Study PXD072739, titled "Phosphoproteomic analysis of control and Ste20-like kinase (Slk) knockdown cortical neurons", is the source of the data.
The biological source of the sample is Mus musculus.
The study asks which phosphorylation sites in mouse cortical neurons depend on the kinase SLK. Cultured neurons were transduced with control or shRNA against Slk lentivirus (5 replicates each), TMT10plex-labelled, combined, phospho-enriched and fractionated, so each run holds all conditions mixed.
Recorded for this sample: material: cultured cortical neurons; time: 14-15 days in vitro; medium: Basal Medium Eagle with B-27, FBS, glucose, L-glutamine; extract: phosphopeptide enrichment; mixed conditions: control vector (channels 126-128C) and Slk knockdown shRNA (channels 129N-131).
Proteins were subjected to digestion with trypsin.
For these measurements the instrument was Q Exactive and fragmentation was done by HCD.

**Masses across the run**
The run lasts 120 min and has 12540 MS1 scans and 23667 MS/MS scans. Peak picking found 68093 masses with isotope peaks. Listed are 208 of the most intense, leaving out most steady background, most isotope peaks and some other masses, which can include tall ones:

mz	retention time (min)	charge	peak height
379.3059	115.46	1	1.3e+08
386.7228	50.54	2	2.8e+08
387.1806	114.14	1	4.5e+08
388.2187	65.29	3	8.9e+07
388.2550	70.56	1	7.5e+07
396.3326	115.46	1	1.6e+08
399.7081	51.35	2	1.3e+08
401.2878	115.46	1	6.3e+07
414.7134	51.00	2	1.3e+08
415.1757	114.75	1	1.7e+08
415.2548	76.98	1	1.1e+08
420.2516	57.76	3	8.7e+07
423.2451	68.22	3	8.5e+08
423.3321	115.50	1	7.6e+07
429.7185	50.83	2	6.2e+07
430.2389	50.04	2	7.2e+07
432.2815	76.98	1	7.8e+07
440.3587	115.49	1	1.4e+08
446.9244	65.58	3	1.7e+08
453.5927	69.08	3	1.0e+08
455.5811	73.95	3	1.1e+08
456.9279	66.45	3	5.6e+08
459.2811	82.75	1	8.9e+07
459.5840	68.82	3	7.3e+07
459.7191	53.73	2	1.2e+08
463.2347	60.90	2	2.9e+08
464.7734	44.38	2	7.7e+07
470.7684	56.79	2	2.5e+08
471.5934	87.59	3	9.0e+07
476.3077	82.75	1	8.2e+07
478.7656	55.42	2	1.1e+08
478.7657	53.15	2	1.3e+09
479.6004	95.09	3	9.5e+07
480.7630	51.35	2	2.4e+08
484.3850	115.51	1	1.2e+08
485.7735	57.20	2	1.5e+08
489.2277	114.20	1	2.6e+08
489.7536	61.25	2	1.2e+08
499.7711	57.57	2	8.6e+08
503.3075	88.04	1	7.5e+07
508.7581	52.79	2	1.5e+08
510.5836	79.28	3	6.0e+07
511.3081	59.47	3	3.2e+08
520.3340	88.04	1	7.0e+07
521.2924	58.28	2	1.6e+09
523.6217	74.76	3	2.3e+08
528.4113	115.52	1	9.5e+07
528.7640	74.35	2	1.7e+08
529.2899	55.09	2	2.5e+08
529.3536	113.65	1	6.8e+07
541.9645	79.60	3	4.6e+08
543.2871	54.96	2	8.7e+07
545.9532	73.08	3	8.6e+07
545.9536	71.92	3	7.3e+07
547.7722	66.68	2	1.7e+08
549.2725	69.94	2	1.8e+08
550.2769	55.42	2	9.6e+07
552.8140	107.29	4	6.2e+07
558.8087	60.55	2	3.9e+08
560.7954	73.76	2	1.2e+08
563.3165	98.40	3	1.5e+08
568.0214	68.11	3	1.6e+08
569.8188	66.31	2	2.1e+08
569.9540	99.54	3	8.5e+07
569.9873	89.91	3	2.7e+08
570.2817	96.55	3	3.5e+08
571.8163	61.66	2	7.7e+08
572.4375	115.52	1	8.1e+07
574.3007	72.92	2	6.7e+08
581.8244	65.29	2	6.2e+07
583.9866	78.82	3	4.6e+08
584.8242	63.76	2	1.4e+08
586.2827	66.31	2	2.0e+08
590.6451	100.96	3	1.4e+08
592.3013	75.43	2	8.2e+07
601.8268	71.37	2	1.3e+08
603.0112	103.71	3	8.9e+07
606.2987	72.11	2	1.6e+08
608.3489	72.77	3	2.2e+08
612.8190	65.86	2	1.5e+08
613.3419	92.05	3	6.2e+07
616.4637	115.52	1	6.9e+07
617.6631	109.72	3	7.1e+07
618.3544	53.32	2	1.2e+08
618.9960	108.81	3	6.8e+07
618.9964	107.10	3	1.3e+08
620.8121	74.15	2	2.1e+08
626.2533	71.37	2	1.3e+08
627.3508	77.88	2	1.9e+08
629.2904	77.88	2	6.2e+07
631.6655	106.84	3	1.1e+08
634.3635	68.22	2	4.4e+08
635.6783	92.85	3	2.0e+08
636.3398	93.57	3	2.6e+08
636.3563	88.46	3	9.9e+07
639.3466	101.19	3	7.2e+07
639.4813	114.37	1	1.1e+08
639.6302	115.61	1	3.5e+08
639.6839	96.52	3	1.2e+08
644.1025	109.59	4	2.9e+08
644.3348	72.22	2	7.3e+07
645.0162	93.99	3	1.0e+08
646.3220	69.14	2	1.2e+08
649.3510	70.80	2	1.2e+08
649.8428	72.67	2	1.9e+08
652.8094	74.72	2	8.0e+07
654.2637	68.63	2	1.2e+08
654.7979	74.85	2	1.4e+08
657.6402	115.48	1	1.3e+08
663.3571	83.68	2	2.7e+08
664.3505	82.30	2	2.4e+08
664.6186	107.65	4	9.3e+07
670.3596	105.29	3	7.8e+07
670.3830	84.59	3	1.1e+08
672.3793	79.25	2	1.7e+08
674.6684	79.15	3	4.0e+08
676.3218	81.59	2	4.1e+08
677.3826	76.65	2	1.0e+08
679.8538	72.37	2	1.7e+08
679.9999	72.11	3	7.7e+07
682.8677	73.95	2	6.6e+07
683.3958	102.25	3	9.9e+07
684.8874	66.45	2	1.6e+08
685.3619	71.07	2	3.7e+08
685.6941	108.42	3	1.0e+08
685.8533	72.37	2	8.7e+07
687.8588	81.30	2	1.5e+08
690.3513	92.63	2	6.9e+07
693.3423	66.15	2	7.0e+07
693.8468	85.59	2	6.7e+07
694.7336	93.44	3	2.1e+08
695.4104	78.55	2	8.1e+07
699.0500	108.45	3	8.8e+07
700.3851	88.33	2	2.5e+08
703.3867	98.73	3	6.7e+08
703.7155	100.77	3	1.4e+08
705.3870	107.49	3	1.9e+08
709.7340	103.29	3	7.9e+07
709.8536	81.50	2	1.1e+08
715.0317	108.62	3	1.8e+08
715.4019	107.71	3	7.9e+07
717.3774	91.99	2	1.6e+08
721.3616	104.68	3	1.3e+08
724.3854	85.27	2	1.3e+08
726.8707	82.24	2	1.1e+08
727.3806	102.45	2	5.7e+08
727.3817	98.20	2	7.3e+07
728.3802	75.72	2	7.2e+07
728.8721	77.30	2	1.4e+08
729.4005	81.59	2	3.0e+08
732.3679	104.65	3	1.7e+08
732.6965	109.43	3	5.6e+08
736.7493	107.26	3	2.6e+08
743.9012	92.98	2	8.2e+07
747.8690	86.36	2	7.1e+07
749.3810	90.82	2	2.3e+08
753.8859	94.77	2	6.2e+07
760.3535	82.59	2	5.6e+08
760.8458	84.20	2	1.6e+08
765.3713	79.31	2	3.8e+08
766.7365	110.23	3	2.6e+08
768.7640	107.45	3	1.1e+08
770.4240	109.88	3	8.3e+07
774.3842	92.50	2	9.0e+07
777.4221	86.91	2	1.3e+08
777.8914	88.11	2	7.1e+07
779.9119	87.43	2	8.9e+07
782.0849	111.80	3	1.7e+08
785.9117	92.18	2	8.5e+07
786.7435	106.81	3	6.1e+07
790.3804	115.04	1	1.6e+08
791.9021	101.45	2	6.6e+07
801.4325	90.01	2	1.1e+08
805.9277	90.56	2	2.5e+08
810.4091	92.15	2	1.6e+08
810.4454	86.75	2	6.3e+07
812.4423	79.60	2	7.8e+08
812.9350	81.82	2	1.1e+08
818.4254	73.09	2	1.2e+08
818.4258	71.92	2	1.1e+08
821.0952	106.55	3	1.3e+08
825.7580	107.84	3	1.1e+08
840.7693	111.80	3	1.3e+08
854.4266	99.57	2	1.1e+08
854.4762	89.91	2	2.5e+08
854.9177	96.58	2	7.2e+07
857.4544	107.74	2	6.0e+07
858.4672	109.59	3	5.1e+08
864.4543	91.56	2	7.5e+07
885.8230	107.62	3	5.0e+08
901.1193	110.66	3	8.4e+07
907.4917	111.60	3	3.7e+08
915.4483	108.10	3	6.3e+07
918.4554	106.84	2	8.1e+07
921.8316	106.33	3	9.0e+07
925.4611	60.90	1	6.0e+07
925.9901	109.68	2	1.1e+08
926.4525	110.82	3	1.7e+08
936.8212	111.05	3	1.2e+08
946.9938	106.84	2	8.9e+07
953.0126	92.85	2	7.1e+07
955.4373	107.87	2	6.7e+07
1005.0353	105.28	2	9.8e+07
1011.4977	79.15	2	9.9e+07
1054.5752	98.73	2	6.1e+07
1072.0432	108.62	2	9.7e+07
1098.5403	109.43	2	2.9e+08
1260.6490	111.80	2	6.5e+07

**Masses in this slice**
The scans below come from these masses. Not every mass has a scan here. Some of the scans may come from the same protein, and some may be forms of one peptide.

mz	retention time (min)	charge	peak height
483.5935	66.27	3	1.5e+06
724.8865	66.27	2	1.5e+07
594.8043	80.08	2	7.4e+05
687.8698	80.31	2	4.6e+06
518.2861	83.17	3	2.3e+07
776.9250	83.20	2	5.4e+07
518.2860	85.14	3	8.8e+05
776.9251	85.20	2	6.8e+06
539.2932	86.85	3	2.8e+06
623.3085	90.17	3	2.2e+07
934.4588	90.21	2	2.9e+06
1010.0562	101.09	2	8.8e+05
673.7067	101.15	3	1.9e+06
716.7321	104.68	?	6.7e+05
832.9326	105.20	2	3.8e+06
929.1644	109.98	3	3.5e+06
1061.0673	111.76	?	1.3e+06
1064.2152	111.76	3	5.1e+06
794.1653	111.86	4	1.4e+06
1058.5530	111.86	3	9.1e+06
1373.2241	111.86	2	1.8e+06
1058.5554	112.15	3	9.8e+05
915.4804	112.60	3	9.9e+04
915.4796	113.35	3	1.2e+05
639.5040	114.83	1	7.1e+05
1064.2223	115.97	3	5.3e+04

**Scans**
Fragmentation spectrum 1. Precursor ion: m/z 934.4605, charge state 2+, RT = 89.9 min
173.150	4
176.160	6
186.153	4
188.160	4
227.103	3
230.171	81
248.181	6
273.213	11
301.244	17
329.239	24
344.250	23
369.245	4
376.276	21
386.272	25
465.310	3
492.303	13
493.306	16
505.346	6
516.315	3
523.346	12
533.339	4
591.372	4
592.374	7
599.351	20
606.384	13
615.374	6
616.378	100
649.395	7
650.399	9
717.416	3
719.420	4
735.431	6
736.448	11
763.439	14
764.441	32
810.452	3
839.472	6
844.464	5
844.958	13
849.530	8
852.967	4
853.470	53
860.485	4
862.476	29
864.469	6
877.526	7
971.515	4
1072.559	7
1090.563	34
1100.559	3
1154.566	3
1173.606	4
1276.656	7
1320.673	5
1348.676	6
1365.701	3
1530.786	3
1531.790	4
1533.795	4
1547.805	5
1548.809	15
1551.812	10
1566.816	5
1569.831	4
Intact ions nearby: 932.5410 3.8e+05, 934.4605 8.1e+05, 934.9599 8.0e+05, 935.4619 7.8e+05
Ranking:
- [+229.1629]-RFT[+79.9663]PEEEM[+15.9949]FK[+229.1629]: 0.99
Peaks accounted for:
230.17 → intact tag
376.28 → y_1
386.27 → b_1
505.35 → a_2
516.32 → b_2-NH3
523.35 → y_2
533.34 → b_2
606.38 → y_3-CH4SO
616.38 → b_3-H3PO4
864.47 → y_5-CH4SO
971.52 → b_6-H3PO4
1090.56 → y_7-CH4SO
1100.56 → b_7-H3PO4
1154.57 → y_7

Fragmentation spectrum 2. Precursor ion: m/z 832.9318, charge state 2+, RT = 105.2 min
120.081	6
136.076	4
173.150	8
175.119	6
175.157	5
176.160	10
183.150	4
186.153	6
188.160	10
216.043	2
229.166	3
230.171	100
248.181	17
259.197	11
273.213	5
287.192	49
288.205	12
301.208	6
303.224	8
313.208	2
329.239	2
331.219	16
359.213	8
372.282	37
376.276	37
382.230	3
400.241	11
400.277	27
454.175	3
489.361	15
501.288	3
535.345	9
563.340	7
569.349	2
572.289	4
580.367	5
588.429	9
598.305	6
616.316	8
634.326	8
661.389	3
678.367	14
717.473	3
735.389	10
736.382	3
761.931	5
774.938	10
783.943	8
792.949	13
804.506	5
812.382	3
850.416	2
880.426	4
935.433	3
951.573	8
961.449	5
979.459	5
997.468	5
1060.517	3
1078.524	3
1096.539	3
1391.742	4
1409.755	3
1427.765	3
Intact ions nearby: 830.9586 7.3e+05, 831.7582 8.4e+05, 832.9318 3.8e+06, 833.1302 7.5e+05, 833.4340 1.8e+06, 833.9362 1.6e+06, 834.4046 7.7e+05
Ranking:
- [+229.1629]-TS[+79.9663]TDFSEVIK[+229.1629]: 0.75
- [+229.1629]-TST[+79.9663]DFSEVIK[+229.1629]: 0.20
The fragments leave the site open.
Fragments explained for the leading candidate:
120.08 → imm F
230.17 → intact tag
303.22 → a_1
331.22 → b_1
376.28 → y_1
400.24 → b_2-H3PO4
489.36 → y_2
501.29 → b_3-H3PO4
588.43 → y_3
616.32 → b_4-H3PO4
717.47 → y_4
783.94 → p-H3PO4++
804.51 → y_5
850.42 → b_6-H3PO4
951.57 → y_6
979.46 → b_7-H3PO4
1078.52 → b_8-H3PO4

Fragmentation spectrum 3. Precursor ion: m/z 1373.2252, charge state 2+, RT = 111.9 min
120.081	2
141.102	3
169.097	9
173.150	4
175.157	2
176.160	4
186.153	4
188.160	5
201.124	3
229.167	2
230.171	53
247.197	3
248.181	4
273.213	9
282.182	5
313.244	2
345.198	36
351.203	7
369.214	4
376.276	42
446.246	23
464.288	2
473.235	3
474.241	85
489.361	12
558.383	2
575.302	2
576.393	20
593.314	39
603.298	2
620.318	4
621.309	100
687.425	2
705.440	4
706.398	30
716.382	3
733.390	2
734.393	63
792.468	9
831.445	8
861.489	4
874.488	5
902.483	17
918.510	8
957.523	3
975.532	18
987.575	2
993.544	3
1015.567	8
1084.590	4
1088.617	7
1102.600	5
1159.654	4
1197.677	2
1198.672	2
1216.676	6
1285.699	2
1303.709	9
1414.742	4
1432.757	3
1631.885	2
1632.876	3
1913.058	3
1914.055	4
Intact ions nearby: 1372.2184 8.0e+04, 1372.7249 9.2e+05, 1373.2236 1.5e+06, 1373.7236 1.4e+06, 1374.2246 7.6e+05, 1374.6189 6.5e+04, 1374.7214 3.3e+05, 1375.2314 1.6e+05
Ranking:
- [+229.1629]-DEFLPALSLQSGALGGS[+79.9663]SESLK[+229.1629] with an M+1 precursor: 0.90
Peaks accounted for:
120.08 → imm F
141.10 → internal PA-CO
169.10 → internal PA
201.12 → internal LS
230.17 → intact tag
282.18 → internal LPA
345.20 → b_1
369.21 → internal PALS
376.28 → y_1
446.25 → a_2
474.24 → b_2
489.36 → y_2
558.38 → y_3-H2O
576.39 → y_3
593.31 → a_3
603.30 → b_3-H2O
621.31 → b_3
687.43 → y_4-H2O
705.44 → y_4
706.40 → a_4
716.38 → b_4-H2O
734.39 → b_4
792.47 → y_5
831.45 → b_5
861.49 → y_6-H3PO4
874.49 → a_6
902.48 → b_6
918.51 → y_7-H3PO4
975.53 → y_8-H3PO4
987.58 → a_7
1015.57 → b_7
1084.59 → b_8-H2O
1088.62 → y_9-H3PO4
1102.60 → b_8
1159.65 → y_10-H3PO4
1197.68 → b_9-H2O
1198.67 → b_9-H2O iso1
1216.68 → y_11-H3PO4
1303.71 → y_12-H3PO4
1631.89 → y_15-H3PO4
1632.88 → y_15-H3PO4 iso1
1913.06 → y_18-H3PO4
1914.06 → y_18-H3PO4 iso1

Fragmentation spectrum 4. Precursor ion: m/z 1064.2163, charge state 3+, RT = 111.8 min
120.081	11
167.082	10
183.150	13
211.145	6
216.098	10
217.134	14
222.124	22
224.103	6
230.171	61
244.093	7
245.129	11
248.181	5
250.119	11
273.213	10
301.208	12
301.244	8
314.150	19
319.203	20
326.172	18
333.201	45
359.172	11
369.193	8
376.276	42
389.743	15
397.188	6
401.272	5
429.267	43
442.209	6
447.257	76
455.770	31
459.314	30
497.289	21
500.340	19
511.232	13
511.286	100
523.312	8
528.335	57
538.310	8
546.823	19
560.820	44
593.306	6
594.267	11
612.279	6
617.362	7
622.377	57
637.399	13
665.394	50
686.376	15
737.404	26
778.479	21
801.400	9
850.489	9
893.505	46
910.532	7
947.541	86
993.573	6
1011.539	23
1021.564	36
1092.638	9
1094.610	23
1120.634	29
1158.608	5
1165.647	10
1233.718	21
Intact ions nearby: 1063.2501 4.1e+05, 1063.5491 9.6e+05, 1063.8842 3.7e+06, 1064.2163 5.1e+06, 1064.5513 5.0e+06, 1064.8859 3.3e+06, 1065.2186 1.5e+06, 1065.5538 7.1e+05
Ranking:
- [+229.1629]-AQVHLDQVITS[+79.9663]PFNTAFPLDYM[+15.9949]K[+229.1629] with an M+1 precursor: 0.75
- [+229.1629]-AQVHLDQVITSPFNT[+79.9663]AFPLDYM[+15.9949]K[+229.1629] with an M+1 precursor: 0.10
- [+229.1629]-AQVHLDQVIT[+79.9663]SPFNTAFPLDYM[+15.9949]K[+229.1629] with an M+1 precursor: 0.10
The fragments leave the site open.
Fragments explained for the leading candidate:
120.08 → imm F
183.15 → internal PL-CO
211.15 → internal PL
216.10 → internal NT
217.13 → internal PF-CO
230.17 → intact tag
244.09 → internal DQ
245.13 → internal PF
273.21 → a_1
301.21 → b_1
326.17 → internal PLD
333.20 → b_4++
359.17 → internal PFN
376.28 → y_1
389.74 → b_5++
401.27 → a_2
429.27 → b_2
447.26 → b_6++
459.31 → y_2-CH4SO
500.34 → a_3
511.29 → b_7++
523.31 → y_2
528.34 → b_3
560.82 → b_8++
617.36 → b_9++
622.38 → y_3-CH4SO
637.40 → a_4
665.39 → b_4
686.38 → y_3
737.40 → y_4-CH4SO
778.48 → b_5
801.40 → y_4
850.49 → y_5-CH4SO
893.51 → b_6
947.54 → y_6-CH4SO
993.57 → a_7
1011.54 → y_6
1021.56 → b_7
1092.64 → a_8
1094.61 → y_7-CH4SO
1120.63 → b_8
1158.61 → y_7
1165.65 → y_8-CH4SO
1233.72 → b_9

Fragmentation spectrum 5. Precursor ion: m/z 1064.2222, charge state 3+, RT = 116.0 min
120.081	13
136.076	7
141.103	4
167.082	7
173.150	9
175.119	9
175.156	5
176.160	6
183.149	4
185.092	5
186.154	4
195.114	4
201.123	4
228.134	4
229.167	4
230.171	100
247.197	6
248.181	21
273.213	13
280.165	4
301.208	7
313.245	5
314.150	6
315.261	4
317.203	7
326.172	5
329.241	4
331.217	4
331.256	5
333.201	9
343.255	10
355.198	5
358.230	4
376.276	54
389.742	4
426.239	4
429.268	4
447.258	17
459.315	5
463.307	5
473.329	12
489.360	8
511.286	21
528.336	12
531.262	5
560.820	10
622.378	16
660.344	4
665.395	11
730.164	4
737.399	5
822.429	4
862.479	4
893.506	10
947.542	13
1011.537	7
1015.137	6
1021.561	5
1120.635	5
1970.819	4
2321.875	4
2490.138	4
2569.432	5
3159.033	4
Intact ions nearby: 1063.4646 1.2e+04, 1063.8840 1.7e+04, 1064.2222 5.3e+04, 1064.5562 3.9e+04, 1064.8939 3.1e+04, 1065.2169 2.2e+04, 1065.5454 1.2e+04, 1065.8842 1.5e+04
Ranking:
- [+229.1629]-AQVHLDQVITS[+79.9663]PFNTAFPLDYM[+15.9949]K[+229.1629] with an M+1 precursor: 0.50
- [+229.1629]-AQVHLDQVITSPFNT[+79.9663]AFPLDYM[+15.9949]K[+229.1629] with an M+1 precursor: 0.15
- [+229.1629]-AQVHLDQVIT[+79.9663]SPFNTAFPLDYM[+15.9949]K[+229.1629] with an M+1 precursor: 0.15
The fragments leave the site open.
Fragments explained for the leading candidate:
120.08 → imm F
136.08 → imm Y
230.17 → intact tag
273.21 → a_1
301.21 → b_1
326.17 → internal PLD
333.20 → b_4++
376.28 → y_1
389.74 → b_5++
429.27 → b_2
447.26 → b_6++
459.32 → y_2-CH4SO
511.29 → b_7++
528.34 → b_3
560.82 → b_8++
622.38 → y_3-CH4SO
665.40 → b_4
893.51 → b_6
947.54 → y_6-CH4SO
1011.54 → y_6
1021.56 → b_7
1120.64 → b_8

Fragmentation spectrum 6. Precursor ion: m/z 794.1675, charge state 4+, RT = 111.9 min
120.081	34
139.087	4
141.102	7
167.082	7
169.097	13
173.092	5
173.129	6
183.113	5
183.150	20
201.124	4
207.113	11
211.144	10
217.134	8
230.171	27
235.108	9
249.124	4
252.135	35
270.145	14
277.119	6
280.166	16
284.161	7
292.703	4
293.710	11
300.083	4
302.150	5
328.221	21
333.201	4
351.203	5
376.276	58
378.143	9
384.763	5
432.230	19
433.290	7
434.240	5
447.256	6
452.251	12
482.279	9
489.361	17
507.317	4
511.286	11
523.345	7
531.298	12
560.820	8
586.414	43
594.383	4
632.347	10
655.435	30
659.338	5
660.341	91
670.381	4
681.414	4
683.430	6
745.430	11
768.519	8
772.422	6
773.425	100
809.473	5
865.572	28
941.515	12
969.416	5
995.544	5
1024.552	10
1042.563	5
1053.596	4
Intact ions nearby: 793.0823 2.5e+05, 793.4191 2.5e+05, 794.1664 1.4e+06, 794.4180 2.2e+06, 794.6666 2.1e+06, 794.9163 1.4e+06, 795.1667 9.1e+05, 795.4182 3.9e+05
Ranking:
- [+229.1629]-AQVHLDQVITS[+79.9663]PFNTAFPLDYMK[+229.1629]: 0.45
- [+229.1629]-AQVHLDQVIT[+79.9663]SPFNTAFPLDYMK[+229.1629]: 0.10
- [+229.1629]-AQVHLDQVITSPFNT[+79.9663]AFPLDYMK[+229.1629]: 0.05
The fragments leave the site open.
Fragments explained for the leading candidate:
120.08 → imm F
230.17 → intact tag
333.20 → b_4++
376.28 → y_1
447.26 → b_6++
507.32 → y_2
511.29 → b_7++
560.82 → b_8++
670.38 → y_3
995.54 → y_6

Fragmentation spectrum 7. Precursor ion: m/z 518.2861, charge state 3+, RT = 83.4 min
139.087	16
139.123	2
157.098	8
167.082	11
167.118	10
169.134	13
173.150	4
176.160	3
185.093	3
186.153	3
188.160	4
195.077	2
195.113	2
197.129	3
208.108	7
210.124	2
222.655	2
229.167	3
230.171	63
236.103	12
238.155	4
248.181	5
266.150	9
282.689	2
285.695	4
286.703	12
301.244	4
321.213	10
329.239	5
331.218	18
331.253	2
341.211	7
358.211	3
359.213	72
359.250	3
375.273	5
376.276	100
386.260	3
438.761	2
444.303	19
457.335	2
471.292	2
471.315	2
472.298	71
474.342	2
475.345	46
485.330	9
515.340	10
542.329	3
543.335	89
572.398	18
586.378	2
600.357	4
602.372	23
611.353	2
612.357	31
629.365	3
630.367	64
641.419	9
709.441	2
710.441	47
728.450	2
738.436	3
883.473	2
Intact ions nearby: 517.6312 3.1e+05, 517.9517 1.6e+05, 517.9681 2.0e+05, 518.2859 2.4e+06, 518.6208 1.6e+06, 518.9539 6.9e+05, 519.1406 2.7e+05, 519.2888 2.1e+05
Ranking:
- [+229.1629]-EIASPSS[+79.9663]PVK[+229.1629]: 0.95
Peaks accounted for:
157.10 → internal SP-CO
167.08 → internal SP-H2O
169.13 → internal PV-CO
185.09 → internal SP
197.13 → internal PV
230.17 → intact tag
286.70 → y_3++
321.21 → y_4-H3PO4++
331.22 → a_1
359.21 → b_1
359.25 → y_1-NH3
376.28 → y_1
444.30 → a_2
457.34 → y_2-H2O
472.30 → b_2
475.35 → y_2
515.34 → a_3
543.34 → b_3
572.40 → y_3
602.37 → a_4
612.36 → b_4-H2O
630.37 → b_4
641.42 → y_4-H3PO4
728.45 → y_5-H3PO4
883.47 → b_7-H3PO4

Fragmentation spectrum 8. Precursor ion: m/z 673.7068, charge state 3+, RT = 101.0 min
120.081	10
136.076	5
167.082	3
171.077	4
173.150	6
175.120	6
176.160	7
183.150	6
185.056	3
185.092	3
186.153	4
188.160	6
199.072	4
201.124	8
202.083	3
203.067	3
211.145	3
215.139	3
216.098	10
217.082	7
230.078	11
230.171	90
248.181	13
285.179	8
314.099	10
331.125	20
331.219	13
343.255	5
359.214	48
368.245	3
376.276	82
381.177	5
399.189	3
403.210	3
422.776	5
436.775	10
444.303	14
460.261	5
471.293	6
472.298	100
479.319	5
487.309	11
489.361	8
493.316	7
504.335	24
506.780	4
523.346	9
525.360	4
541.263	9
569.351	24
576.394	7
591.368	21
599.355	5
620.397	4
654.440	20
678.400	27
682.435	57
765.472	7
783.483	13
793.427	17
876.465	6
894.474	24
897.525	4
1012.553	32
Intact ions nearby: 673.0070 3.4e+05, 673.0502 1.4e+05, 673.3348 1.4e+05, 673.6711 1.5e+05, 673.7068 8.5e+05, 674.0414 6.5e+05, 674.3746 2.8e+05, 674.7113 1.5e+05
Ranking:
- [+229.1629]-ELPITNDITDSSQK[+229.1629]: 0.99
Peaks accounted for:
183.15 → internal LP-CO
185.06 → internal DS-H2O
199.07 → internal TD-H2O
202.08 → internal ND-CO
203.07 → internal DS
211.15 → internal LP
215.14 → internal IT
216.10 → internal TN
217.08 → internal TD
230.08 → internal ND
230.17 → intact tag
331.13 → internal TND
331.22 → a_1
359.21 → b_1
376.28 → y_1
444.30 → a_2
472.30 → b_2
487.31 → y_2-NH3
504.34 → y_2
541.26 → internal PITND
569.35 → b_3
591.37 → y_3
654.44 → a_4
678.40 → y_4
682.44 → b_4
765.47 → b_5-H2O
783.48 → b_5
793.43 → y_5
876.47 → y_6-H2O
894.47 → y_6
897.53 → b_6
1012.55 → b_7

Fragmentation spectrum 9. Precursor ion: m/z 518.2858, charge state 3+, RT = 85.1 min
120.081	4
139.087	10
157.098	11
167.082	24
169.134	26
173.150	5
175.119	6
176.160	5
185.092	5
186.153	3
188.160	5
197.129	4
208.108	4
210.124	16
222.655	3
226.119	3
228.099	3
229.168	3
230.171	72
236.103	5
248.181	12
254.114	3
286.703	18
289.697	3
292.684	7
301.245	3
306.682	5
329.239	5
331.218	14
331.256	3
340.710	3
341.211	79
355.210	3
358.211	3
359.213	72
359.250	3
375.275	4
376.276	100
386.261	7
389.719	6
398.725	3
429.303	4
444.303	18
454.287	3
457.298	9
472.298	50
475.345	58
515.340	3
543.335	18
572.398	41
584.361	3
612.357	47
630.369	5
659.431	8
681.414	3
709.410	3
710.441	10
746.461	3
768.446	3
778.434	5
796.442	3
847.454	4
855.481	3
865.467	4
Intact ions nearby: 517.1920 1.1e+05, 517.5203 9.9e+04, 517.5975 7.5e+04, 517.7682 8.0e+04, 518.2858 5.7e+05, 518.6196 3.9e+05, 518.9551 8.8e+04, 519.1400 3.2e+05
The same precursor as scan 7, but 2 min later. A modification may sit on another residue here, which would move the fragments between the two sites. Shared peaks include scan 7's b_1, b_2, b_3, y_1, y_2, y_3 and y_3++.
Ranking:
- [+229.1629]-EIAS[+79.9663]PSSPVK[+229.1629]: 0.99
Peaks accounted for:
157.10 → internal PS-CO
167.08 → internal PS-H2O
169.13 → internal PV-CO
185.09 → internal PS
197.13 → internal PV
230.17 → intact tag
286.70 → y_3++
331.22 → a_1
359.21 → b_1
359.25 → y_1-NH3
376.28 → y_1
444.30 → a_2
454.29 → b_2-H2O
472.30 → b_2
475.35 → y_2
515.34 → a_3
543.34 → b_3
572.40 → y_3
612.36 → b_4-H3PO4
659.43 → y_4
709.41 → b_5-H3PO4
746.46 → y_5
796.44 → b_6-H3PO4

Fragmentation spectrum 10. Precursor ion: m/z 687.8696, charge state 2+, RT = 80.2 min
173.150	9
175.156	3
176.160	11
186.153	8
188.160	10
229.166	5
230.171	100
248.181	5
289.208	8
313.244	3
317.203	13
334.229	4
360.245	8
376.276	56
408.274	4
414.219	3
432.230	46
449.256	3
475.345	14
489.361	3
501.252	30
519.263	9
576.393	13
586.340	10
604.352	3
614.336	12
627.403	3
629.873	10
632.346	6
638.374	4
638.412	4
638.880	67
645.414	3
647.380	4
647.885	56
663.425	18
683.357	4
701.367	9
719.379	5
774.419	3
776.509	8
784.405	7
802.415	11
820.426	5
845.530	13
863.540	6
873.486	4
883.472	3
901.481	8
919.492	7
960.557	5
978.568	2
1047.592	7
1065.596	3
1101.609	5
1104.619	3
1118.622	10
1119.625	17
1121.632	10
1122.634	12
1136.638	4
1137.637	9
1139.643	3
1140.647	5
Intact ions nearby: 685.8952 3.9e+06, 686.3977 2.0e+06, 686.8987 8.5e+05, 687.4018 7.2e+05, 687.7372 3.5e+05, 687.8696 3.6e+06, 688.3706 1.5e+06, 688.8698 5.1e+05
Ranking:
- [+229.1629]-SDS[+79.9663]LSTVK[+229.1629]: 0.80
- [+229.1629]-SDSLS[+79.9663]TVK[+229.1629]: 0.20
The fragments leave the site open.
Fragments explained for the leading candidate:
230.17 → intact tag
289.21 → a_1
317.20 → b_1
376.28 → y_1
414.22 → b_2-H2O
432.23 → b_2
475.35 → y_2
501.25 → b_3-H3PO4
576.39 → y_3
614.34 → b_4-H3PO4
638.88 → p-H3PO4++
645.41 → y_4-H2O
663.43 → y_4
701.37 → b_5-H3PO4
776.51 → y_5
802.42 → b_6-H3PO4
845.53 → y_6-H3PO4
901.48 → b_7-H3PO4
960.56 → y_7-H3PO4

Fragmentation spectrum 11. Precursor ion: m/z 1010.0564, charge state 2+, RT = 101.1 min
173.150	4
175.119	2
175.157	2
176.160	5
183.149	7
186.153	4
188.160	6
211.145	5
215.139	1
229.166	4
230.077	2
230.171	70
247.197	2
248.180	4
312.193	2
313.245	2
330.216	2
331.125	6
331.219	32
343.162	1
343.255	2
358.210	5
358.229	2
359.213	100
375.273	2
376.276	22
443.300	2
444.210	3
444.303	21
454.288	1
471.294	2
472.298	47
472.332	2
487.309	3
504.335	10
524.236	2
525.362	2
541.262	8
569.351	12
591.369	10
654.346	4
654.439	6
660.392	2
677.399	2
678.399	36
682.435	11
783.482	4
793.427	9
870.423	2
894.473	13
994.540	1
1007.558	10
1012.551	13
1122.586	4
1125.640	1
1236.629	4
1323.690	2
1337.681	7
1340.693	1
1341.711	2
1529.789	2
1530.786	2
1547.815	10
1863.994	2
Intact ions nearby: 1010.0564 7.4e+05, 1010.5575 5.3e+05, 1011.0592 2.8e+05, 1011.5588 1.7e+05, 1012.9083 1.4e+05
The same neutral mass as scan 8, in a different charge state and at about the same time. The peaks in common include scan 8's b_5, b_7, y_1, y_2, y_3, y_4, y_5 and y_6.
Ranking:
- [+229.1629]-ELPITNDITDSSQK[+229.1629]: 0.99
Peaks accounted for:
183.15 → internal LP-CO
211.15 → internal LP
215.14 → internal IT
230.08 → internal ND
230.17 → intact tag
312.19 → internal PIT
331.13 → internal TND
331.22 → a_1
343.16 → internal NDI
359.21 → b_1
376.28 → y_1
444.21 → internal ITND
444.30 → a_2
454.29 → b_2-H2O
472.30 → b_2
487.31 → y_2-NH3
504.34 → y_2
541.26 → internal PITND
569.35 → b_3
591.37 → y_3
654.35 → internal PITNDI
654.44 → a_4
660.39 → y_4-H2O
678.40 → y_4
682.44 → b_4
783.48 → b_5
793.43 → y_5
894.47 → y_6
994.54 → b_7-H2O
1007.56 → y_7
1012.55 → b_7
1122.59 → y_8
1125.64 → b_8
1236.63 → y_9
1323.69 → b_10-H2O
1337.68 → y_10
1341.71 → b_10
1530.79 → y_12-NH3
1547.82 → y_12

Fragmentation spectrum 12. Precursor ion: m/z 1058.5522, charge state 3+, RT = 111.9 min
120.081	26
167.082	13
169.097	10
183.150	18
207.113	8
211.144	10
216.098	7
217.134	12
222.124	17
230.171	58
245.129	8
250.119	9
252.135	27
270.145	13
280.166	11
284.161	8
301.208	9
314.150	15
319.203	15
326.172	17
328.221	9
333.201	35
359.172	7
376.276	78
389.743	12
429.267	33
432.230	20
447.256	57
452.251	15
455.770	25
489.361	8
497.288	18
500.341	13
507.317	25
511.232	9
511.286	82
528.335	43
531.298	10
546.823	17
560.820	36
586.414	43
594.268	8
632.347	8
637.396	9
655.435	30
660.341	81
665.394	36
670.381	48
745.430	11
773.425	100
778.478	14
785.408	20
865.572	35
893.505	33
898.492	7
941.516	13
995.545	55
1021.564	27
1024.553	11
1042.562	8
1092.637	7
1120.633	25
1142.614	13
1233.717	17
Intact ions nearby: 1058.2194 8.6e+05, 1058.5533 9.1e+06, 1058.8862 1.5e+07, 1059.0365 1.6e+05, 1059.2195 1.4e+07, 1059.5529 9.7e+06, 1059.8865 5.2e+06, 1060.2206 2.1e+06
Ranking:
- [+229.1629]-AQVHLDQVITS[+79.9663]PFNTAFPLDYMK[+229.1629]: 0.70
- [+229.1629]-AQVHLDQVITSPFNT[+79.9663]AFPLDYMK[+229.1629]: 0.10
- [+229.1629]-AQVHLDQVIT[+79.9663]SPFNTAFPLDYMK[+229.1629]: 0.10
The fragments leave the site open.
Fragments explained for the leading candidate:
120.08 → imm F
183.15 → internal PL-CO
211.14 → internal PL
216.10 → internal NT
217.13 → internal PF-CO
230.17 → intact tag
245.13 → internal PF
301.21 → b_1
326.17 → internal PLD
333.20 → b_4++
359.17 → internal PFN
376.28 → y_1
389.74 → b_5++
429.27 → b_2
447.26 → b_6++
500.34 → a_3
507.32 → y_2
511.29 → b_7++
528.34 → b_3
560.82 → b_8++
637.40 → a_4
665.39 → b_4
670.38 → y_3
778.48 → b_5
785.41 → y_4
893.51 → b_6
898.49 → y_5
995.55 → y_6
1021.56 → b_7
1092.64 → a_8
1120.63 → b_8
1142.61 → y_7
1233.72 → b_9

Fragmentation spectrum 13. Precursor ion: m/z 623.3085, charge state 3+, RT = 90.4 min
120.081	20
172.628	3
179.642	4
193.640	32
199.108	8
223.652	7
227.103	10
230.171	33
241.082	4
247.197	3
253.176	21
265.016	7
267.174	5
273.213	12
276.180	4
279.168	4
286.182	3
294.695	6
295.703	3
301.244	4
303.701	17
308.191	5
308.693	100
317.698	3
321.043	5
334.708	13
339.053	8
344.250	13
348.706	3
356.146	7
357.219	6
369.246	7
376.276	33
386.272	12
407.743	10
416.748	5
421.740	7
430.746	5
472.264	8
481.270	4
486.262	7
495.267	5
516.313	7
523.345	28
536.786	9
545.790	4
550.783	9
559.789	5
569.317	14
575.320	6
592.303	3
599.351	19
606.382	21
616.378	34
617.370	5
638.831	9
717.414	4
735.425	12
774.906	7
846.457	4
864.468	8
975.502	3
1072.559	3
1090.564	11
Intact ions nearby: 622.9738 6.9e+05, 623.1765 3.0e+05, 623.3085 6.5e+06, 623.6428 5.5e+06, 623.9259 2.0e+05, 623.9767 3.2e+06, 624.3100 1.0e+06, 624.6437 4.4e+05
The same neutral mass as scan 1, at another charge and at about the same time. Recurring here: scan 1's b_1, y_1 and y_2.
Ranking:
- [+229.1629]-RFT[+79.9663]PEEEM[+15.9949]FK[+229.1629]: 0.99
Peaks accounted for:
120.08 → imm F
193.64 → b_1++
199.11 → internal PE-CO
227.10 → internal PE
230.17 → intact tag
267.17 → b_2++
308.69 → b_3-H3PO4++
356.15 → internal PEE
357.22 → b_4-H3PO4++
376.28 → y_1
386.27 → b_1
421.74 → b_5-H3PO4++
486.26 → b_6-H3PO4++
516.31 → b_2-NH3
523.35 → y_2
550.78 → b_7-H3PO4++
606.38 → y_3-CH4SO
616.38 → b_3-H3PO4
735.43 → y_4-CH4SO
864.47 → y_5-CH4SO
1090.56 → y_7-CH4SO

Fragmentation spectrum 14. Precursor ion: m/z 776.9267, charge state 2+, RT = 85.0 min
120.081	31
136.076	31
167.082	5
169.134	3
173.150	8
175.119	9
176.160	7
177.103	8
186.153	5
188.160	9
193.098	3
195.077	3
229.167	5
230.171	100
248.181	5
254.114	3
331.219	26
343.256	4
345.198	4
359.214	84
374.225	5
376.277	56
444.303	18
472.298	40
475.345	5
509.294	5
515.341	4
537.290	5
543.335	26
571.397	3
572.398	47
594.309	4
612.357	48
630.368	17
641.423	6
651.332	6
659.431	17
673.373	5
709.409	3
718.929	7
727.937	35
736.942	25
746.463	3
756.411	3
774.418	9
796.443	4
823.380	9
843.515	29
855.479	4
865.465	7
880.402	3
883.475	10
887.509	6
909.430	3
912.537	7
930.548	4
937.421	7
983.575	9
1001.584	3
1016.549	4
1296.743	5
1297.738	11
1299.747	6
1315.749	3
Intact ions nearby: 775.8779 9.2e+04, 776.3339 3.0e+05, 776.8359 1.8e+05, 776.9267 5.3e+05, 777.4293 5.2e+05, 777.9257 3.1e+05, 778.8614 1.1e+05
The same neutral mass as scan 7, at another charge, but 2 min later. A modification may sit on another residue here, which would move the fragments between the two sites. Shared peaks include that scan's b_1, b_2, b_3, y_1, y_2 and y_3.
Ranking:
- [+229.1629]-EIAS[+79.9663]PSSPVK[+229.1629]: 0.98
Peaks accounted for:
230.17 → intact tag
331.22 → a_1
359.21 → b_1
376.28 → y_1
444.30 → a_2
472.30 → b_2
475.35 → y_2
515.34 → a_3
543.34 → b_3
572.40 → y_3
612.36 → b_4-H3PO4
641.42 → y_4-H2O
659.43 → y_4
709.41 → b_5-H3PO4
727.94 → p-H3PO4++
746.46 → y_5
796.44 → b_6-H3PO4
843.52 → y_6
883.48 → b_7-H3PO4
912.54 → y_7-H3PO4
983.58 → y_8-H3PO4

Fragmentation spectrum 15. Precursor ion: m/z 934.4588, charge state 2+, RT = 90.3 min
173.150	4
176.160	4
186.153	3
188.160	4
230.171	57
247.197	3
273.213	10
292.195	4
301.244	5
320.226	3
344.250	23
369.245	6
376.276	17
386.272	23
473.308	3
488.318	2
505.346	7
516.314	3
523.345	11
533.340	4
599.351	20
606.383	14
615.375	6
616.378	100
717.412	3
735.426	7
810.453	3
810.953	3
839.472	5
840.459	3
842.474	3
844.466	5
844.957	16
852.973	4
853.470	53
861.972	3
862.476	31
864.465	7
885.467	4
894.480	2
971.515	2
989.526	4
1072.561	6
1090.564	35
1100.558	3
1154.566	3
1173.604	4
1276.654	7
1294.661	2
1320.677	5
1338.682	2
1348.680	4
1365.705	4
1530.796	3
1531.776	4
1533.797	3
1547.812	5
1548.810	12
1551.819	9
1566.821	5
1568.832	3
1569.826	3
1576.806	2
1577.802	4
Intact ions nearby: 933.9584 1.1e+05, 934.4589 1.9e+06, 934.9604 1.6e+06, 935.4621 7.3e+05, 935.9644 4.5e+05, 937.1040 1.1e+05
The same neutral mass as scan 13, in a different charge state and at about the same time. Shared peaks include scan 13's b_1, y_1 and y_2.
Ranking:
- [+229.1629]-RFT[+79.9663]PEEEM[+15.9949]FK[+229.1629]: 0.99
Peaks accounted for:
230.17 → intact tag
376.28 → y_1
386.27 → b_1
505.35 → a_2
516.31 → b_2-NH3
523.35 → y_2
533.34 → b_2
606.38 → y_3-CH4SO
616.38 → b_3-H3PO4
735.43 → y_4-CH4SO
842.47 → b_5-H3PO4
864.47 → y_5-CH4SO
885.47 → p-H3PO4++
971.52 → b_6-H3PO4
1090.56 → y_7-CH4SO
1100.56 → b_7-H3PO4
1154.57 → y_7

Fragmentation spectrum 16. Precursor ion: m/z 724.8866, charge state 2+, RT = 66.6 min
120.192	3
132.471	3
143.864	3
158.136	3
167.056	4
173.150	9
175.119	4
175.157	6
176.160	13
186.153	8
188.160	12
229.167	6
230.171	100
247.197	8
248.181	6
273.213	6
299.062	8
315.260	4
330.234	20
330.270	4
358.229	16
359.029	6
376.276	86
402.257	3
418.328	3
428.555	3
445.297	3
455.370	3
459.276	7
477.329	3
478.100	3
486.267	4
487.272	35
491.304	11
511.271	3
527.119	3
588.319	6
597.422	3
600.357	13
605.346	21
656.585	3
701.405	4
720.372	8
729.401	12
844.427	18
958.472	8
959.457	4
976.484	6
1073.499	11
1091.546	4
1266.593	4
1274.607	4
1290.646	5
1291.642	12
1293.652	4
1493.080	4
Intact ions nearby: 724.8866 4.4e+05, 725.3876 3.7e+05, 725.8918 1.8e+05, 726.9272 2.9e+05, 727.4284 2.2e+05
Ranking:
- [+229.1629]-QELEDNDK[+229.1629]: 0.99
Peaks accounted for:
230.17 → intact tag
330.23 → a_1
358.23 → b_1
376.28 → y_1
459.28 → a_2
487.27 → b_2
491.30 → y_2
588.32 → y_3-NH3
600.36 → b_3
605.35 → y_3
701.41 → a_4
720.37 → y_4
729.40 → b_4
844.43 → b_5
958.47 → b_6
1073.50 → b_7
1091.55 → y_7

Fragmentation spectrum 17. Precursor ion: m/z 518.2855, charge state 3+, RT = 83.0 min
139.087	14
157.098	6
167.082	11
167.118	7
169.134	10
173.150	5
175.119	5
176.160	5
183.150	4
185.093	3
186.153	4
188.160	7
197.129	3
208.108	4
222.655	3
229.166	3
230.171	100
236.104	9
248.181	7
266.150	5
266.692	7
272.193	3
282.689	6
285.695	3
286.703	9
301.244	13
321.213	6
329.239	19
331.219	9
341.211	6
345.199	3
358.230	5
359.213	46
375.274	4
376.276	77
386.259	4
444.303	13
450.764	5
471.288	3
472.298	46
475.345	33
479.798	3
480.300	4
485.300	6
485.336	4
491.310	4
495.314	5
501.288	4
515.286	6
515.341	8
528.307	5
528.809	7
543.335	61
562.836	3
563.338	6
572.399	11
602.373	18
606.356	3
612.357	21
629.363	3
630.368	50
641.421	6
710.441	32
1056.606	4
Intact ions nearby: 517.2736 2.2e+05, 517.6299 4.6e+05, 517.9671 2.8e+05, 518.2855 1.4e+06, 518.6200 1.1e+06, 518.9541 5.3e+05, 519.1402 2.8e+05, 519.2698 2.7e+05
Same precursor as scan 9, but 2 min earlier. A modification may sit on another residue here, which would move the fragments between the two sites. Recurring here: scan 9's b_1, b_2, b_3, y_1, y_2, y_3 and y_3++.
Ranking:
- [+229.1629]-EIASPSS[+79.9663]PVK[+229.1629]: 0.98
Peaks accounted for:
157.10 → internal SP-CO
167.08 → internal SP-H2O
169.13 → internal PV-CO
185.09 → internal SP
197.13 → internal PV
230.17 → intact tag
286.70 → y_3++
321.21 → y_4-H3PO4++
331.22 → a_1
359.21 → b_1
376.28 → y_1
444.30 → a_2
472.30 → b_2
475.35 → y_2
515.34 → a_3
543.34 → b_3
572.40 → y_3
602.37 → a_4
612.36 → b_4-H2O
630.37 → b_4
641.42 → y_4-H3PO4

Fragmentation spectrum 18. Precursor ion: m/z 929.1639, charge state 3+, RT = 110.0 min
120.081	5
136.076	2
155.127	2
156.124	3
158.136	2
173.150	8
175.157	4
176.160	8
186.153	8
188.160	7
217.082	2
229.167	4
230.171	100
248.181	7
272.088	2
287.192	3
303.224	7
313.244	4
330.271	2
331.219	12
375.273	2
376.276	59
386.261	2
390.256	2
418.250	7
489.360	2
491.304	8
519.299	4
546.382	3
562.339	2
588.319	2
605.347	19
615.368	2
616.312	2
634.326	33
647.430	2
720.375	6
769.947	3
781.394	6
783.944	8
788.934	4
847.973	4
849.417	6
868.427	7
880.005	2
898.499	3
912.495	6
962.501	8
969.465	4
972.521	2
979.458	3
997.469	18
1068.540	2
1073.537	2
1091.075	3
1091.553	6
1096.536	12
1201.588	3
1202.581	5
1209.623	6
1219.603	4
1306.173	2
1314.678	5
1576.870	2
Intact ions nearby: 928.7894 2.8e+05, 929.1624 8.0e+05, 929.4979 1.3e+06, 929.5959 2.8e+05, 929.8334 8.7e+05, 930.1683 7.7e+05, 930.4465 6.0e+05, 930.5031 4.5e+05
Relative to scan 16, this peptide measures about 1336.71 Da heavier. The peaks in common include that scan's y_1, y_2, y_3, y_4 and y_7.
Ranking:
- [+229.1629]-TSTDFSEVIK[+229.1629]QELEDNDK[+229.1629]: 0.99
Peaks accounted for:
120.08 → imm F
217.08 → internal TD
230.17 → intact tag
303.22 → a_1
331.22 → b_1
376.28 → y_1
390.26 → a_2
418.25 → b_2
491.30 → y_2
519.30 → b_3
588.32 → y_3-NH3
605.35 → y_3
615.37 → internal K[+229.1629]QE
616.31 → b_4-H2O
634.33 → b_4
720.38 → y_4
781.39 → b_5
783.94 → b_10++
788.93 → y_9++
847.97 → b_11++
849.42 → y_5
868.43 → b_6
912.50 → b_12++
962.50 → y_6
979.46 → b_7-H2O
997.47 → b_7
1068.54 → a_8
1073.54 → y_7-H2O
1091.08 → b_15++
1091.55 → y_7
1096.54 → b_8
1201.59 → y_8-H2O
1202.58 → y_8-NH3
1209.62 → b_9
1219.60 → y_8
1576.87 → y_9

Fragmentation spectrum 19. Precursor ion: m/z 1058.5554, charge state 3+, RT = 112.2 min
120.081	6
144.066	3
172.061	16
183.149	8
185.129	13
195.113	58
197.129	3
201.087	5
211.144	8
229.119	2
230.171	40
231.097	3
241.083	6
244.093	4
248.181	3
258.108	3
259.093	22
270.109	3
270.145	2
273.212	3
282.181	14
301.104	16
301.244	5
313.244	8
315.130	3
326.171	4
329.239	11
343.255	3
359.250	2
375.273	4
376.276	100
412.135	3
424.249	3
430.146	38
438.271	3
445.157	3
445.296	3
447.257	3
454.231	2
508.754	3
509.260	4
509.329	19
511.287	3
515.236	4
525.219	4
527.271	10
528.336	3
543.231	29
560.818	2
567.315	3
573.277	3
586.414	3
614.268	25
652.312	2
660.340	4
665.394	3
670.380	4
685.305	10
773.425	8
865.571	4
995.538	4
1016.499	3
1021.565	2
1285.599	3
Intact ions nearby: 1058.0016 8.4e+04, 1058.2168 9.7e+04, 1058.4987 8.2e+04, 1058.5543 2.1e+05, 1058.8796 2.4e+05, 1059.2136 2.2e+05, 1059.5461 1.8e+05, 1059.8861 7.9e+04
Ranking:
- [+229.1629]-AQVHLDQVITS[+79.9663]PFNTAFPLDYMK[+229.1629]: 0.40
- [+229.1629]-AQVHLDQVITSPFNT[+79.9663]AFPLDYMK[+229.1629]: 0.10
- [+229.1629]-AQVHLDQVIT[+79.9663]SPFNTAFPLDYMK[+229.1629]: 0.10
The fragments leave the site open.
Fragments explained for the leading candidate:
120.08 → imm F
230.17 → intact tag
273.21 → a_1
326.17 → internal PLD
359.25 → y_1-NH3
376.28 → y_1
447.26 → b_6++
511.29 → b_7++
528.34 → b_3
560.82 → b_8++
665.39 → b_4
670.38 → y_3
995.54 → y_6
1021.57 → b_7

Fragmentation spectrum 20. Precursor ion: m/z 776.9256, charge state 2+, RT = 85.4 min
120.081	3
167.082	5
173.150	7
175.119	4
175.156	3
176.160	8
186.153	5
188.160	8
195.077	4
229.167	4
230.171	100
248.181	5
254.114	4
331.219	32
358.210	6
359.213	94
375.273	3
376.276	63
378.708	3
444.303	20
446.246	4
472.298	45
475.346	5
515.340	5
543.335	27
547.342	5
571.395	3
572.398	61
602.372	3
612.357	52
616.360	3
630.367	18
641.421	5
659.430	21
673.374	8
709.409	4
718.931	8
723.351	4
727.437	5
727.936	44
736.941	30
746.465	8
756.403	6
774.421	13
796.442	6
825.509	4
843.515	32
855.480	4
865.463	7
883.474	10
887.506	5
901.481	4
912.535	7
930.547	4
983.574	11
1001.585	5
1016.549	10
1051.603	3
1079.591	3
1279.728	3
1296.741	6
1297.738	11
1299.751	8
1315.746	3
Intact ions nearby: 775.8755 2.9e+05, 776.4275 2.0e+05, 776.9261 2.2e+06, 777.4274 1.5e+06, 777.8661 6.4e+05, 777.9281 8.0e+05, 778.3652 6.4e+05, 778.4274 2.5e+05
Same neutral mass as scan 7, in a different charge state, but 2 min later. A modification may sit on another residue here, which would move the fragments between the two sites. The peaks in common include scan 7's b_1, b_2, b_3, y_1, y_2 and y_3.
Ranking:
- [+229.1629]-EIAS[+79.9663]PSSPVK[+229.1629]: 0.98
Peaks accounted for:
230.17 → intact tag
331.22 → a_1
359.21 → b_1
376.28 → y_1
444.30 → a_2
472.30 → b_2
475.35 → y_2
515.34 → a_3
543.34 → b_3
572.40 → y_3
612.36 → b_4-H3PO4
641.42 → y_4-H2O
659.43 → y_4
709.41 → b_5-H3PO4
727.94 → p-H3PO4++
746.47 → y_5
796.44 → b_6-H3PO4
825.51 → y_6-H2O
843.52 → y_6
883.47 → b_7-H3PO4
912.54 → y_7-H3PO4
983.57 → y_8-H3PO4
1079.59 → b_9-H3PO4

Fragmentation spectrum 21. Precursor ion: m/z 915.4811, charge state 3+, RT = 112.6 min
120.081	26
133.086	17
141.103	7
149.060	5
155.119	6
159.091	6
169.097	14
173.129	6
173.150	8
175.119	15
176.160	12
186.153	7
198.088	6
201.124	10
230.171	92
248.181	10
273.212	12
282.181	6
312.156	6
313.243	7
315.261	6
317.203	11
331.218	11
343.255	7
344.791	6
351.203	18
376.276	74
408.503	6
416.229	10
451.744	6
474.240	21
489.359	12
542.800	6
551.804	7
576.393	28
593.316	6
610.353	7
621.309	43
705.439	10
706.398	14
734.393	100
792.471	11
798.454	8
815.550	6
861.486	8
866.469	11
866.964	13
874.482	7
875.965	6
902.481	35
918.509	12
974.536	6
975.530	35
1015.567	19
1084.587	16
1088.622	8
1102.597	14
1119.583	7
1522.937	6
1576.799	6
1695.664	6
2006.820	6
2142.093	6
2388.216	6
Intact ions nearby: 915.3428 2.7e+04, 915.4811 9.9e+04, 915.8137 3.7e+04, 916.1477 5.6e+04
Ranking:
- [+229.1629]-DEFLPALSLQSGALGGS[+79.9663]SESLK[+229.1629]: 0.90
- [+229.1629]-DEFLPALSLQSGALGGSS[+79.9663]ESLK[+229.1629]: 0.05
The fragments leave the site open.
Fragments explained for the leading candidate:
120.08 → imm F
141.10 → internal PA-CO
169.10 → internal PA
173.13 → internal LS-CO
201.12 → internal LS
230.17 → intact tag
282.18 → internal LPA
317.20 → a_1
376.28 → y_1
474.24 → b_2
489.36 → y_2
576.39 → y_3
593.32 → a_3
610.35 → internal PALSLQ
621.31 → b_3
705.44 → y_4
706.40 → a_4
734.39 → b_4
792.47 → y_5
861.49 → y_6-H3PO4
902.48 → b_6
918.51 → y_7-H3PO4
975.53 → y_8-H3PO4
1015.57 → b_7
1084.59 → b_8-H2O
1088.62 → y_9-H3PO4
1102.60 → b_8

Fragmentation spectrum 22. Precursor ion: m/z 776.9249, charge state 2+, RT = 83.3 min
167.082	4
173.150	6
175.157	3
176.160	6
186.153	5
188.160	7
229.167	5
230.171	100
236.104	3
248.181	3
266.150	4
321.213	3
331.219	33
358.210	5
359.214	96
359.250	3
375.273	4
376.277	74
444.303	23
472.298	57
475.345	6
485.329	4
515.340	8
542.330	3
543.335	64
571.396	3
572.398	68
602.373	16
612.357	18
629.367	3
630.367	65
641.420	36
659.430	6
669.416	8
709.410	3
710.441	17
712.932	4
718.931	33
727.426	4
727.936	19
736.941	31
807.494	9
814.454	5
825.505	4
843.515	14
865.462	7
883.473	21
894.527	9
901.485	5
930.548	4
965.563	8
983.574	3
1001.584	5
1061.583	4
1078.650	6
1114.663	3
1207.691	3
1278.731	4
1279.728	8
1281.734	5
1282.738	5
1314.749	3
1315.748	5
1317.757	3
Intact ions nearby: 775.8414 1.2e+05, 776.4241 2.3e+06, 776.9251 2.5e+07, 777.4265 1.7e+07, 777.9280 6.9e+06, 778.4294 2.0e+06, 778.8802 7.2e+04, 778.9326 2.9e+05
The same neutral mass as scan 9, at another charge, but 2 min earlier. A modification may sit on another residue here, which would move the fragments between the two sites. Recurring here: that scan's b_1, b_2, b_3, y_1, y_2 and y_3.
Ranking:
- [+229.1629]-EIASPSS[+79.9663]PVK[+229.1629]: 0.98
Peaks accounted for:
230.17 → intact tag
331.22 → a_1
359.21 → b_1
359.25 → y_1-NH3
376.28 → y_1
444.30 → a_2
472.30 → b_2
475.35 → y_2
515.34 → a_3
543.34 → b_3
572.40 → y_3
602.37 → a_4
612.36 → b_4-H2O
630.37 → b_4
641.42 → y_4-H3PO4
709.41 → b_5-H2O
727.43 → b_5
727.94 → p-H3PO4++
814.45 → b_6
825.51 → y_6-H3PO4
883.47 → b_7-H3PO4
983.57 → y_8-H3PO4

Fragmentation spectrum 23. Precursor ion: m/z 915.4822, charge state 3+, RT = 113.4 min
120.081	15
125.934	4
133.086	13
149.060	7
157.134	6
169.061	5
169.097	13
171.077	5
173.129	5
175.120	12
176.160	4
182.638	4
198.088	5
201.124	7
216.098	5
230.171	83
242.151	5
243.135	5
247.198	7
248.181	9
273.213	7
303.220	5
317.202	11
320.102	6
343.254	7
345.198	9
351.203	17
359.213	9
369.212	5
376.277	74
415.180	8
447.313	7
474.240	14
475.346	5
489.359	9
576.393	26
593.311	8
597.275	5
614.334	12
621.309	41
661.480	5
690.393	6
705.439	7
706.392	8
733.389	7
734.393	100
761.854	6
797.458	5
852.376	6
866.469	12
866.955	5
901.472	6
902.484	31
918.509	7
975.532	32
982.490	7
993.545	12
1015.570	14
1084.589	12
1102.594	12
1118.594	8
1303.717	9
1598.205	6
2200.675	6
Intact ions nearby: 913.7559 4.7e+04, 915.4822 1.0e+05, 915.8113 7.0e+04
Ranking:
- [+229.1629]-DEFLPALSLQSGALGGS[+79.9663]SESLK[+229.1629]: 0.45
- [+229.1629]-DEFLPALSLQSGALGGSS[+79.9663]ESLK[+229.1629]: 0.45
- [+229.1629]-DEFLPALSLQS[+79.9663]GALGGSSESLK[+229.1629]: 0.10
The fragments leave the site open.
Fragments explained for the leading candidate:
120.08 → imm F
169.10 → internal PA
173.13 → internal LS-CO
198.09 → internal QS-H2O
201.12 → internal LS
216.10 → internal QS
230.17 → intact tag
242.15 → internal LQ
317.20 → a_1
345.20 → b_1
369.21 → internal PALS
376.28 → y_1
474.24 → b_2
489.36 → y_2
576.39 → y_3
593.31 → a_3
621.31 → b_3
705.44 → y_4
734.39 → b_4
902.48 → b_6
918.51 → y_7-H3PO4
975.53 → y_8-H3PO4
1015.57 → b_7
1084.59 → b_8-H2O
1102.59 → b_8
1303.72 → y_12-H3PO4

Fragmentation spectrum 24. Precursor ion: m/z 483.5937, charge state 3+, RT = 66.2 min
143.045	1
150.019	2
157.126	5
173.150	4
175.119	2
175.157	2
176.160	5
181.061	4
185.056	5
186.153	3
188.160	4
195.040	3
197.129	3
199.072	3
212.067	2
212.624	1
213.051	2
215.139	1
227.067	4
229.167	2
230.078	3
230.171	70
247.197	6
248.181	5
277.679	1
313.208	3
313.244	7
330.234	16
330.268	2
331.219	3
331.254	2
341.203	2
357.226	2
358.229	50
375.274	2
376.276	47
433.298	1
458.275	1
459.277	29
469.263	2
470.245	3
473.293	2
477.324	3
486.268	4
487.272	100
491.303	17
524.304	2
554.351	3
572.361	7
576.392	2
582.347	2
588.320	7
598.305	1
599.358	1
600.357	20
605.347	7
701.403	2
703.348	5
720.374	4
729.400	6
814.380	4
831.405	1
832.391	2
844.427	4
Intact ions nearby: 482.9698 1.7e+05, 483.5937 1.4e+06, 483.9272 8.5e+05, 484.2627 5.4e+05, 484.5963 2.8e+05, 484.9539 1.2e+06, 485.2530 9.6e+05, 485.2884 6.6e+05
Same neutral mass as scan 16, in a different charge state and at about the same time. Recurring here: scan 16's b_2, b_3, b_4, b_5, y_1, y_2, y_3 and y_4.
Ranking:
- [+229.1629]-QELEDNDK[+229.1629]: 0.99
Peaks accounted for:
230.08 → internal DN
230.17 → intact tag
330.23 → a_1
358.23 → b_1
376.28 → y_1
459.28 → a_2
469.26 → b_2-H2O
470.25 → b_2-NH3
473.29 → y_2-H2O
487.27 → b_2
491.30 → y_2
572.36 → a_3
582.35 → b_3-H2O
588.32 → y_3-NH3
600.36 → b_3
605.35 → y_3
701.40 → a_4
703.35 → y_4-NH3
720.37 → y_4
729.40 → b_4
831.41 → y_5-H2O
832.39 → y_5-NH3
844.43 → b_5

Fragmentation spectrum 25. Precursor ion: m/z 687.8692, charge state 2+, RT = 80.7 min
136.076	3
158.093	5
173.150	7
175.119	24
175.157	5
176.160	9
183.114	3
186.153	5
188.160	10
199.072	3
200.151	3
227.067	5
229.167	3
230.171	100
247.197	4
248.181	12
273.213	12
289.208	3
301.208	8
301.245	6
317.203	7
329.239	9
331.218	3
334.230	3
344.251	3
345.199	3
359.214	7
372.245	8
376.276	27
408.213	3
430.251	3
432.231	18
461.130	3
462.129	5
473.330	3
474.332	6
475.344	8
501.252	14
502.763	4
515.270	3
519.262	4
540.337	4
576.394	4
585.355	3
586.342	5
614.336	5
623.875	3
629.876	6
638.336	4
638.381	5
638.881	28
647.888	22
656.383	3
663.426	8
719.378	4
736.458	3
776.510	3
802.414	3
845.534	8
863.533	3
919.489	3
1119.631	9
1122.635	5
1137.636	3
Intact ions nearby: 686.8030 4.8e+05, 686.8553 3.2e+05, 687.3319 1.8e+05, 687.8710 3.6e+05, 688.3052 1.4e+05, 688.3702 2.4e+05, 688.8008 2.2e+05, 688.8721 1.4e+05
Ranking:
- [+229.1629]-SDS[+79.9663]LSTVK[+229.1629]: 0.98
Peaks accounted for:
230.17 → intact tag
289.21 → a_1
317.20 → b_1
376.28 → y_1
432.23 → b_2
475.34 → y_2
501.25 → b_3-H3PO4
576.39 → y_3
614.34 → b_4-H3PO4
638.88 → p-H3PO4++
663.43 → y_4
776.51 → y_5
802.41 → b_6-H3PO4
845.53 → y_6-H3PO4

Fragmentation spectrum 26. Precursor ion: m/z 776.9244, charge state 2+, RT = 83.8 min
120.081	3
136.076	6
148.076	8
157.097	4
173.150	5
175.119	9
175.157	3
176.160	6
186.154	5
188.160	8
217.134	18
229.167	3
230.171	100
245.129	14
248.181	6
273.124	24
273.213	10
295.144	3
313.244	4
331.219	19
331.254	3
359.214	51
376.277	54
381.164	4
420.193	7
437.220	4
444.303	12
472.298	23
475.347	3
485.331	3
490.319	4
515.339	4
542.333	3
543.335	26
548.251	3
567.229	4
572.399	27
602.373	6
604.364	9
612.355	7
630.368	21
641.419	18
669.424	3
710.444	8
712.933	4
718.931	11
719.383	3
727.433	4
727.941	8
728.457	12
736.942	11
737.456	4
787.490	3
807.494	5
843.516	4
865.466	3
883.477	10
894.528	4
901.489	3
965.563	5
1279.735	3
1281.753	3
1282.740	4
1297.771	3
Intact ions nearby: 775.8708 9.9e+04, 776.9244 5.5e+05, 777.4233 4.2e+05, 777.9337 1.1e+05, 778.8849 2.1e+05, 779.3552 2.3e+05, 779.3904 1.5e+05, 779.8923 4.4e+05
The same neutral mass as scan 17, at another charge. Shared peaks include scan 17's b_1, b_2, b_3, b_4, y_1, y_2 and y_3.
Ranking:
- [+229.1629]-EIASPSS[+79.9663]PVK[+229.1629]: 0.95
Peaks accounted for:
230.17 → intact tag
331.22 → a_1
359.21 → b_1
376.28 → y_1
444.30 → a_2
472.30 → b_2
475.35 → y_2
515.34 → a_3
543.34 → b_3
572.40 → y_3
602.37 → a_4
612.36 → b_4-H2O
630.37 → b_4
641.42 → y_4-H3PO4
727.94 → p-H3PO4++
728.46 → y_5-H3PO4
883.48 → b_7-H3PO4

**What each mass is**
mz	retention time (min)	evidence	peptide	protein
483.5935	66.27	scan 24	[+229.1629]-QELEDNDK[+229.1629]	Ank2
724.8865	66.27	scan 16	[+229.1629]-QELEDNDK[+229.1629]	Ank2
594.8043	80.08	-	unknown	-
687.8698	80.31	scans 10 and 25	[+229.1629]-SDS[+79.9663]LSTVK[+229.1629]	Ank2
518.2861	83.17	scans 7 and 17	[+229.1629]-EIASPSS[+79.9663]PVK[+229.1629]	Ank2
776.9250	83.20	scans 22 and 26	[+229.1629]-EIASPSS[+79.9663]PVK[+229.1629]	Ank2
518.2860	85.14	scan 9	[+229.1629]-EIAS[+79.9663]PSSPVK[+229.1629]	Ank2
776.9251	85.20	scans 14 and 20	[+229.1629]-EIAS[+79.9663]PSSPVK[+229.1629]	Ank2
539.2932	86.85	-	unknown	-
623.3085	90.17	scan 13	[+229.1629]-RFT[+79.9663]PEEEM[+15.9949]FK[+229.1629]	Ank2
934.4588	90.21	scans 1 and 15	[+229.1629]-RFT[+79.9663]PEEEM[+15.9949]FK[+229.1629]	Ank2
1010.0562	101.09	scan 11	[+229.1629]-ELPITNDITDSSQK[+229.1629]	Ank2
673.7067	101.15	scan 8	[+229.1629]-ELPITNDITDSSQK[+229.1629]	Ank2
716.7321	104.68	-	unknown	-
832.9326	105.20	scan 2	[+229.1629]-TS[+79.9663]TDFSEVIK[+229.1629] (site uncertain)	Ank2
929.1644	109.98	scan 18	[+229.1629]-TSTDFSEVIK[+229.1629]QELEDNDK[+229.1629]	Ank2
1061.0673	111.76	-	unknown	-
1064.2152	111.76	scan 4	[+229.1629]-AQVHLDQVITS[+79.9663]PFNTAFPLDYM[+15.9949]K[+229.1629] with an M+1 precursor (site uncertain)	Ank2
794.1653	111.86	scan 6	[+229.1629]-AQVHLDQVITS[+79.9663]PFNTAFPLDYMK[+229.1629] (only a guess)	Ank2, if the peptide is right
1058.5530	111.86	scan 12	[+229.1629]-AQVHLDQVITS[+79.9663]PFNTAFPLDYMK[+229.1629] (site uncertain)	Ank2
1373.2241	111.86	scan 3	[+229.1629]-DEFLPALSLQSGALGGS[+79.9663]SESLK[+229.1629] with an M+1 precursor	Ank2
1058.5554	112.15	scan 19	[+229.1629]-AQVHLDQVITS[+79.9663]PFNTAFPLDYMK[+229.1629] (only a guess)	Ank2, if the peptide is right
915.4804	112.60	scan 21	[+229.1629]-DEFLPALSLQSGALGGS[+79.9663]SESLK[+229.1629] (site uncertain)	Ank2
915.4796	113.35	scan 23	[+229.1629]-DEFLPALSLQSGALGGS[+79.9663]SESLK[+229.1629] (site uncertain)	Ank2
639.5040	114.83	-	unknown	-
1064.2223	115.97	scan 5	[+229.1629]-AQVHLDQVITS[+79.9663]PFNTAFPLDYM[+15.9949]K[+229.1629] with an M+1 precursor (only a guess)	Ank2, if the peptide is right

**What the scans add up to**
- Scans 1, 2, 3, 4, 7, 8, 9, 10, 11, 12, 13, 14, 15, 16, 17, 18, 20, 21, 22, 23, 24, 25 and 26: 9 peptides of Ankyrin-2 (Ank2, Q8C8R3). These scans cover residues 2095-2112, 2125-2169, 2241-2254, 2540-2549, 2821-2830 and 3188-3195 of its 3898 residues. Scans 5, 6 and 19 may belong here too.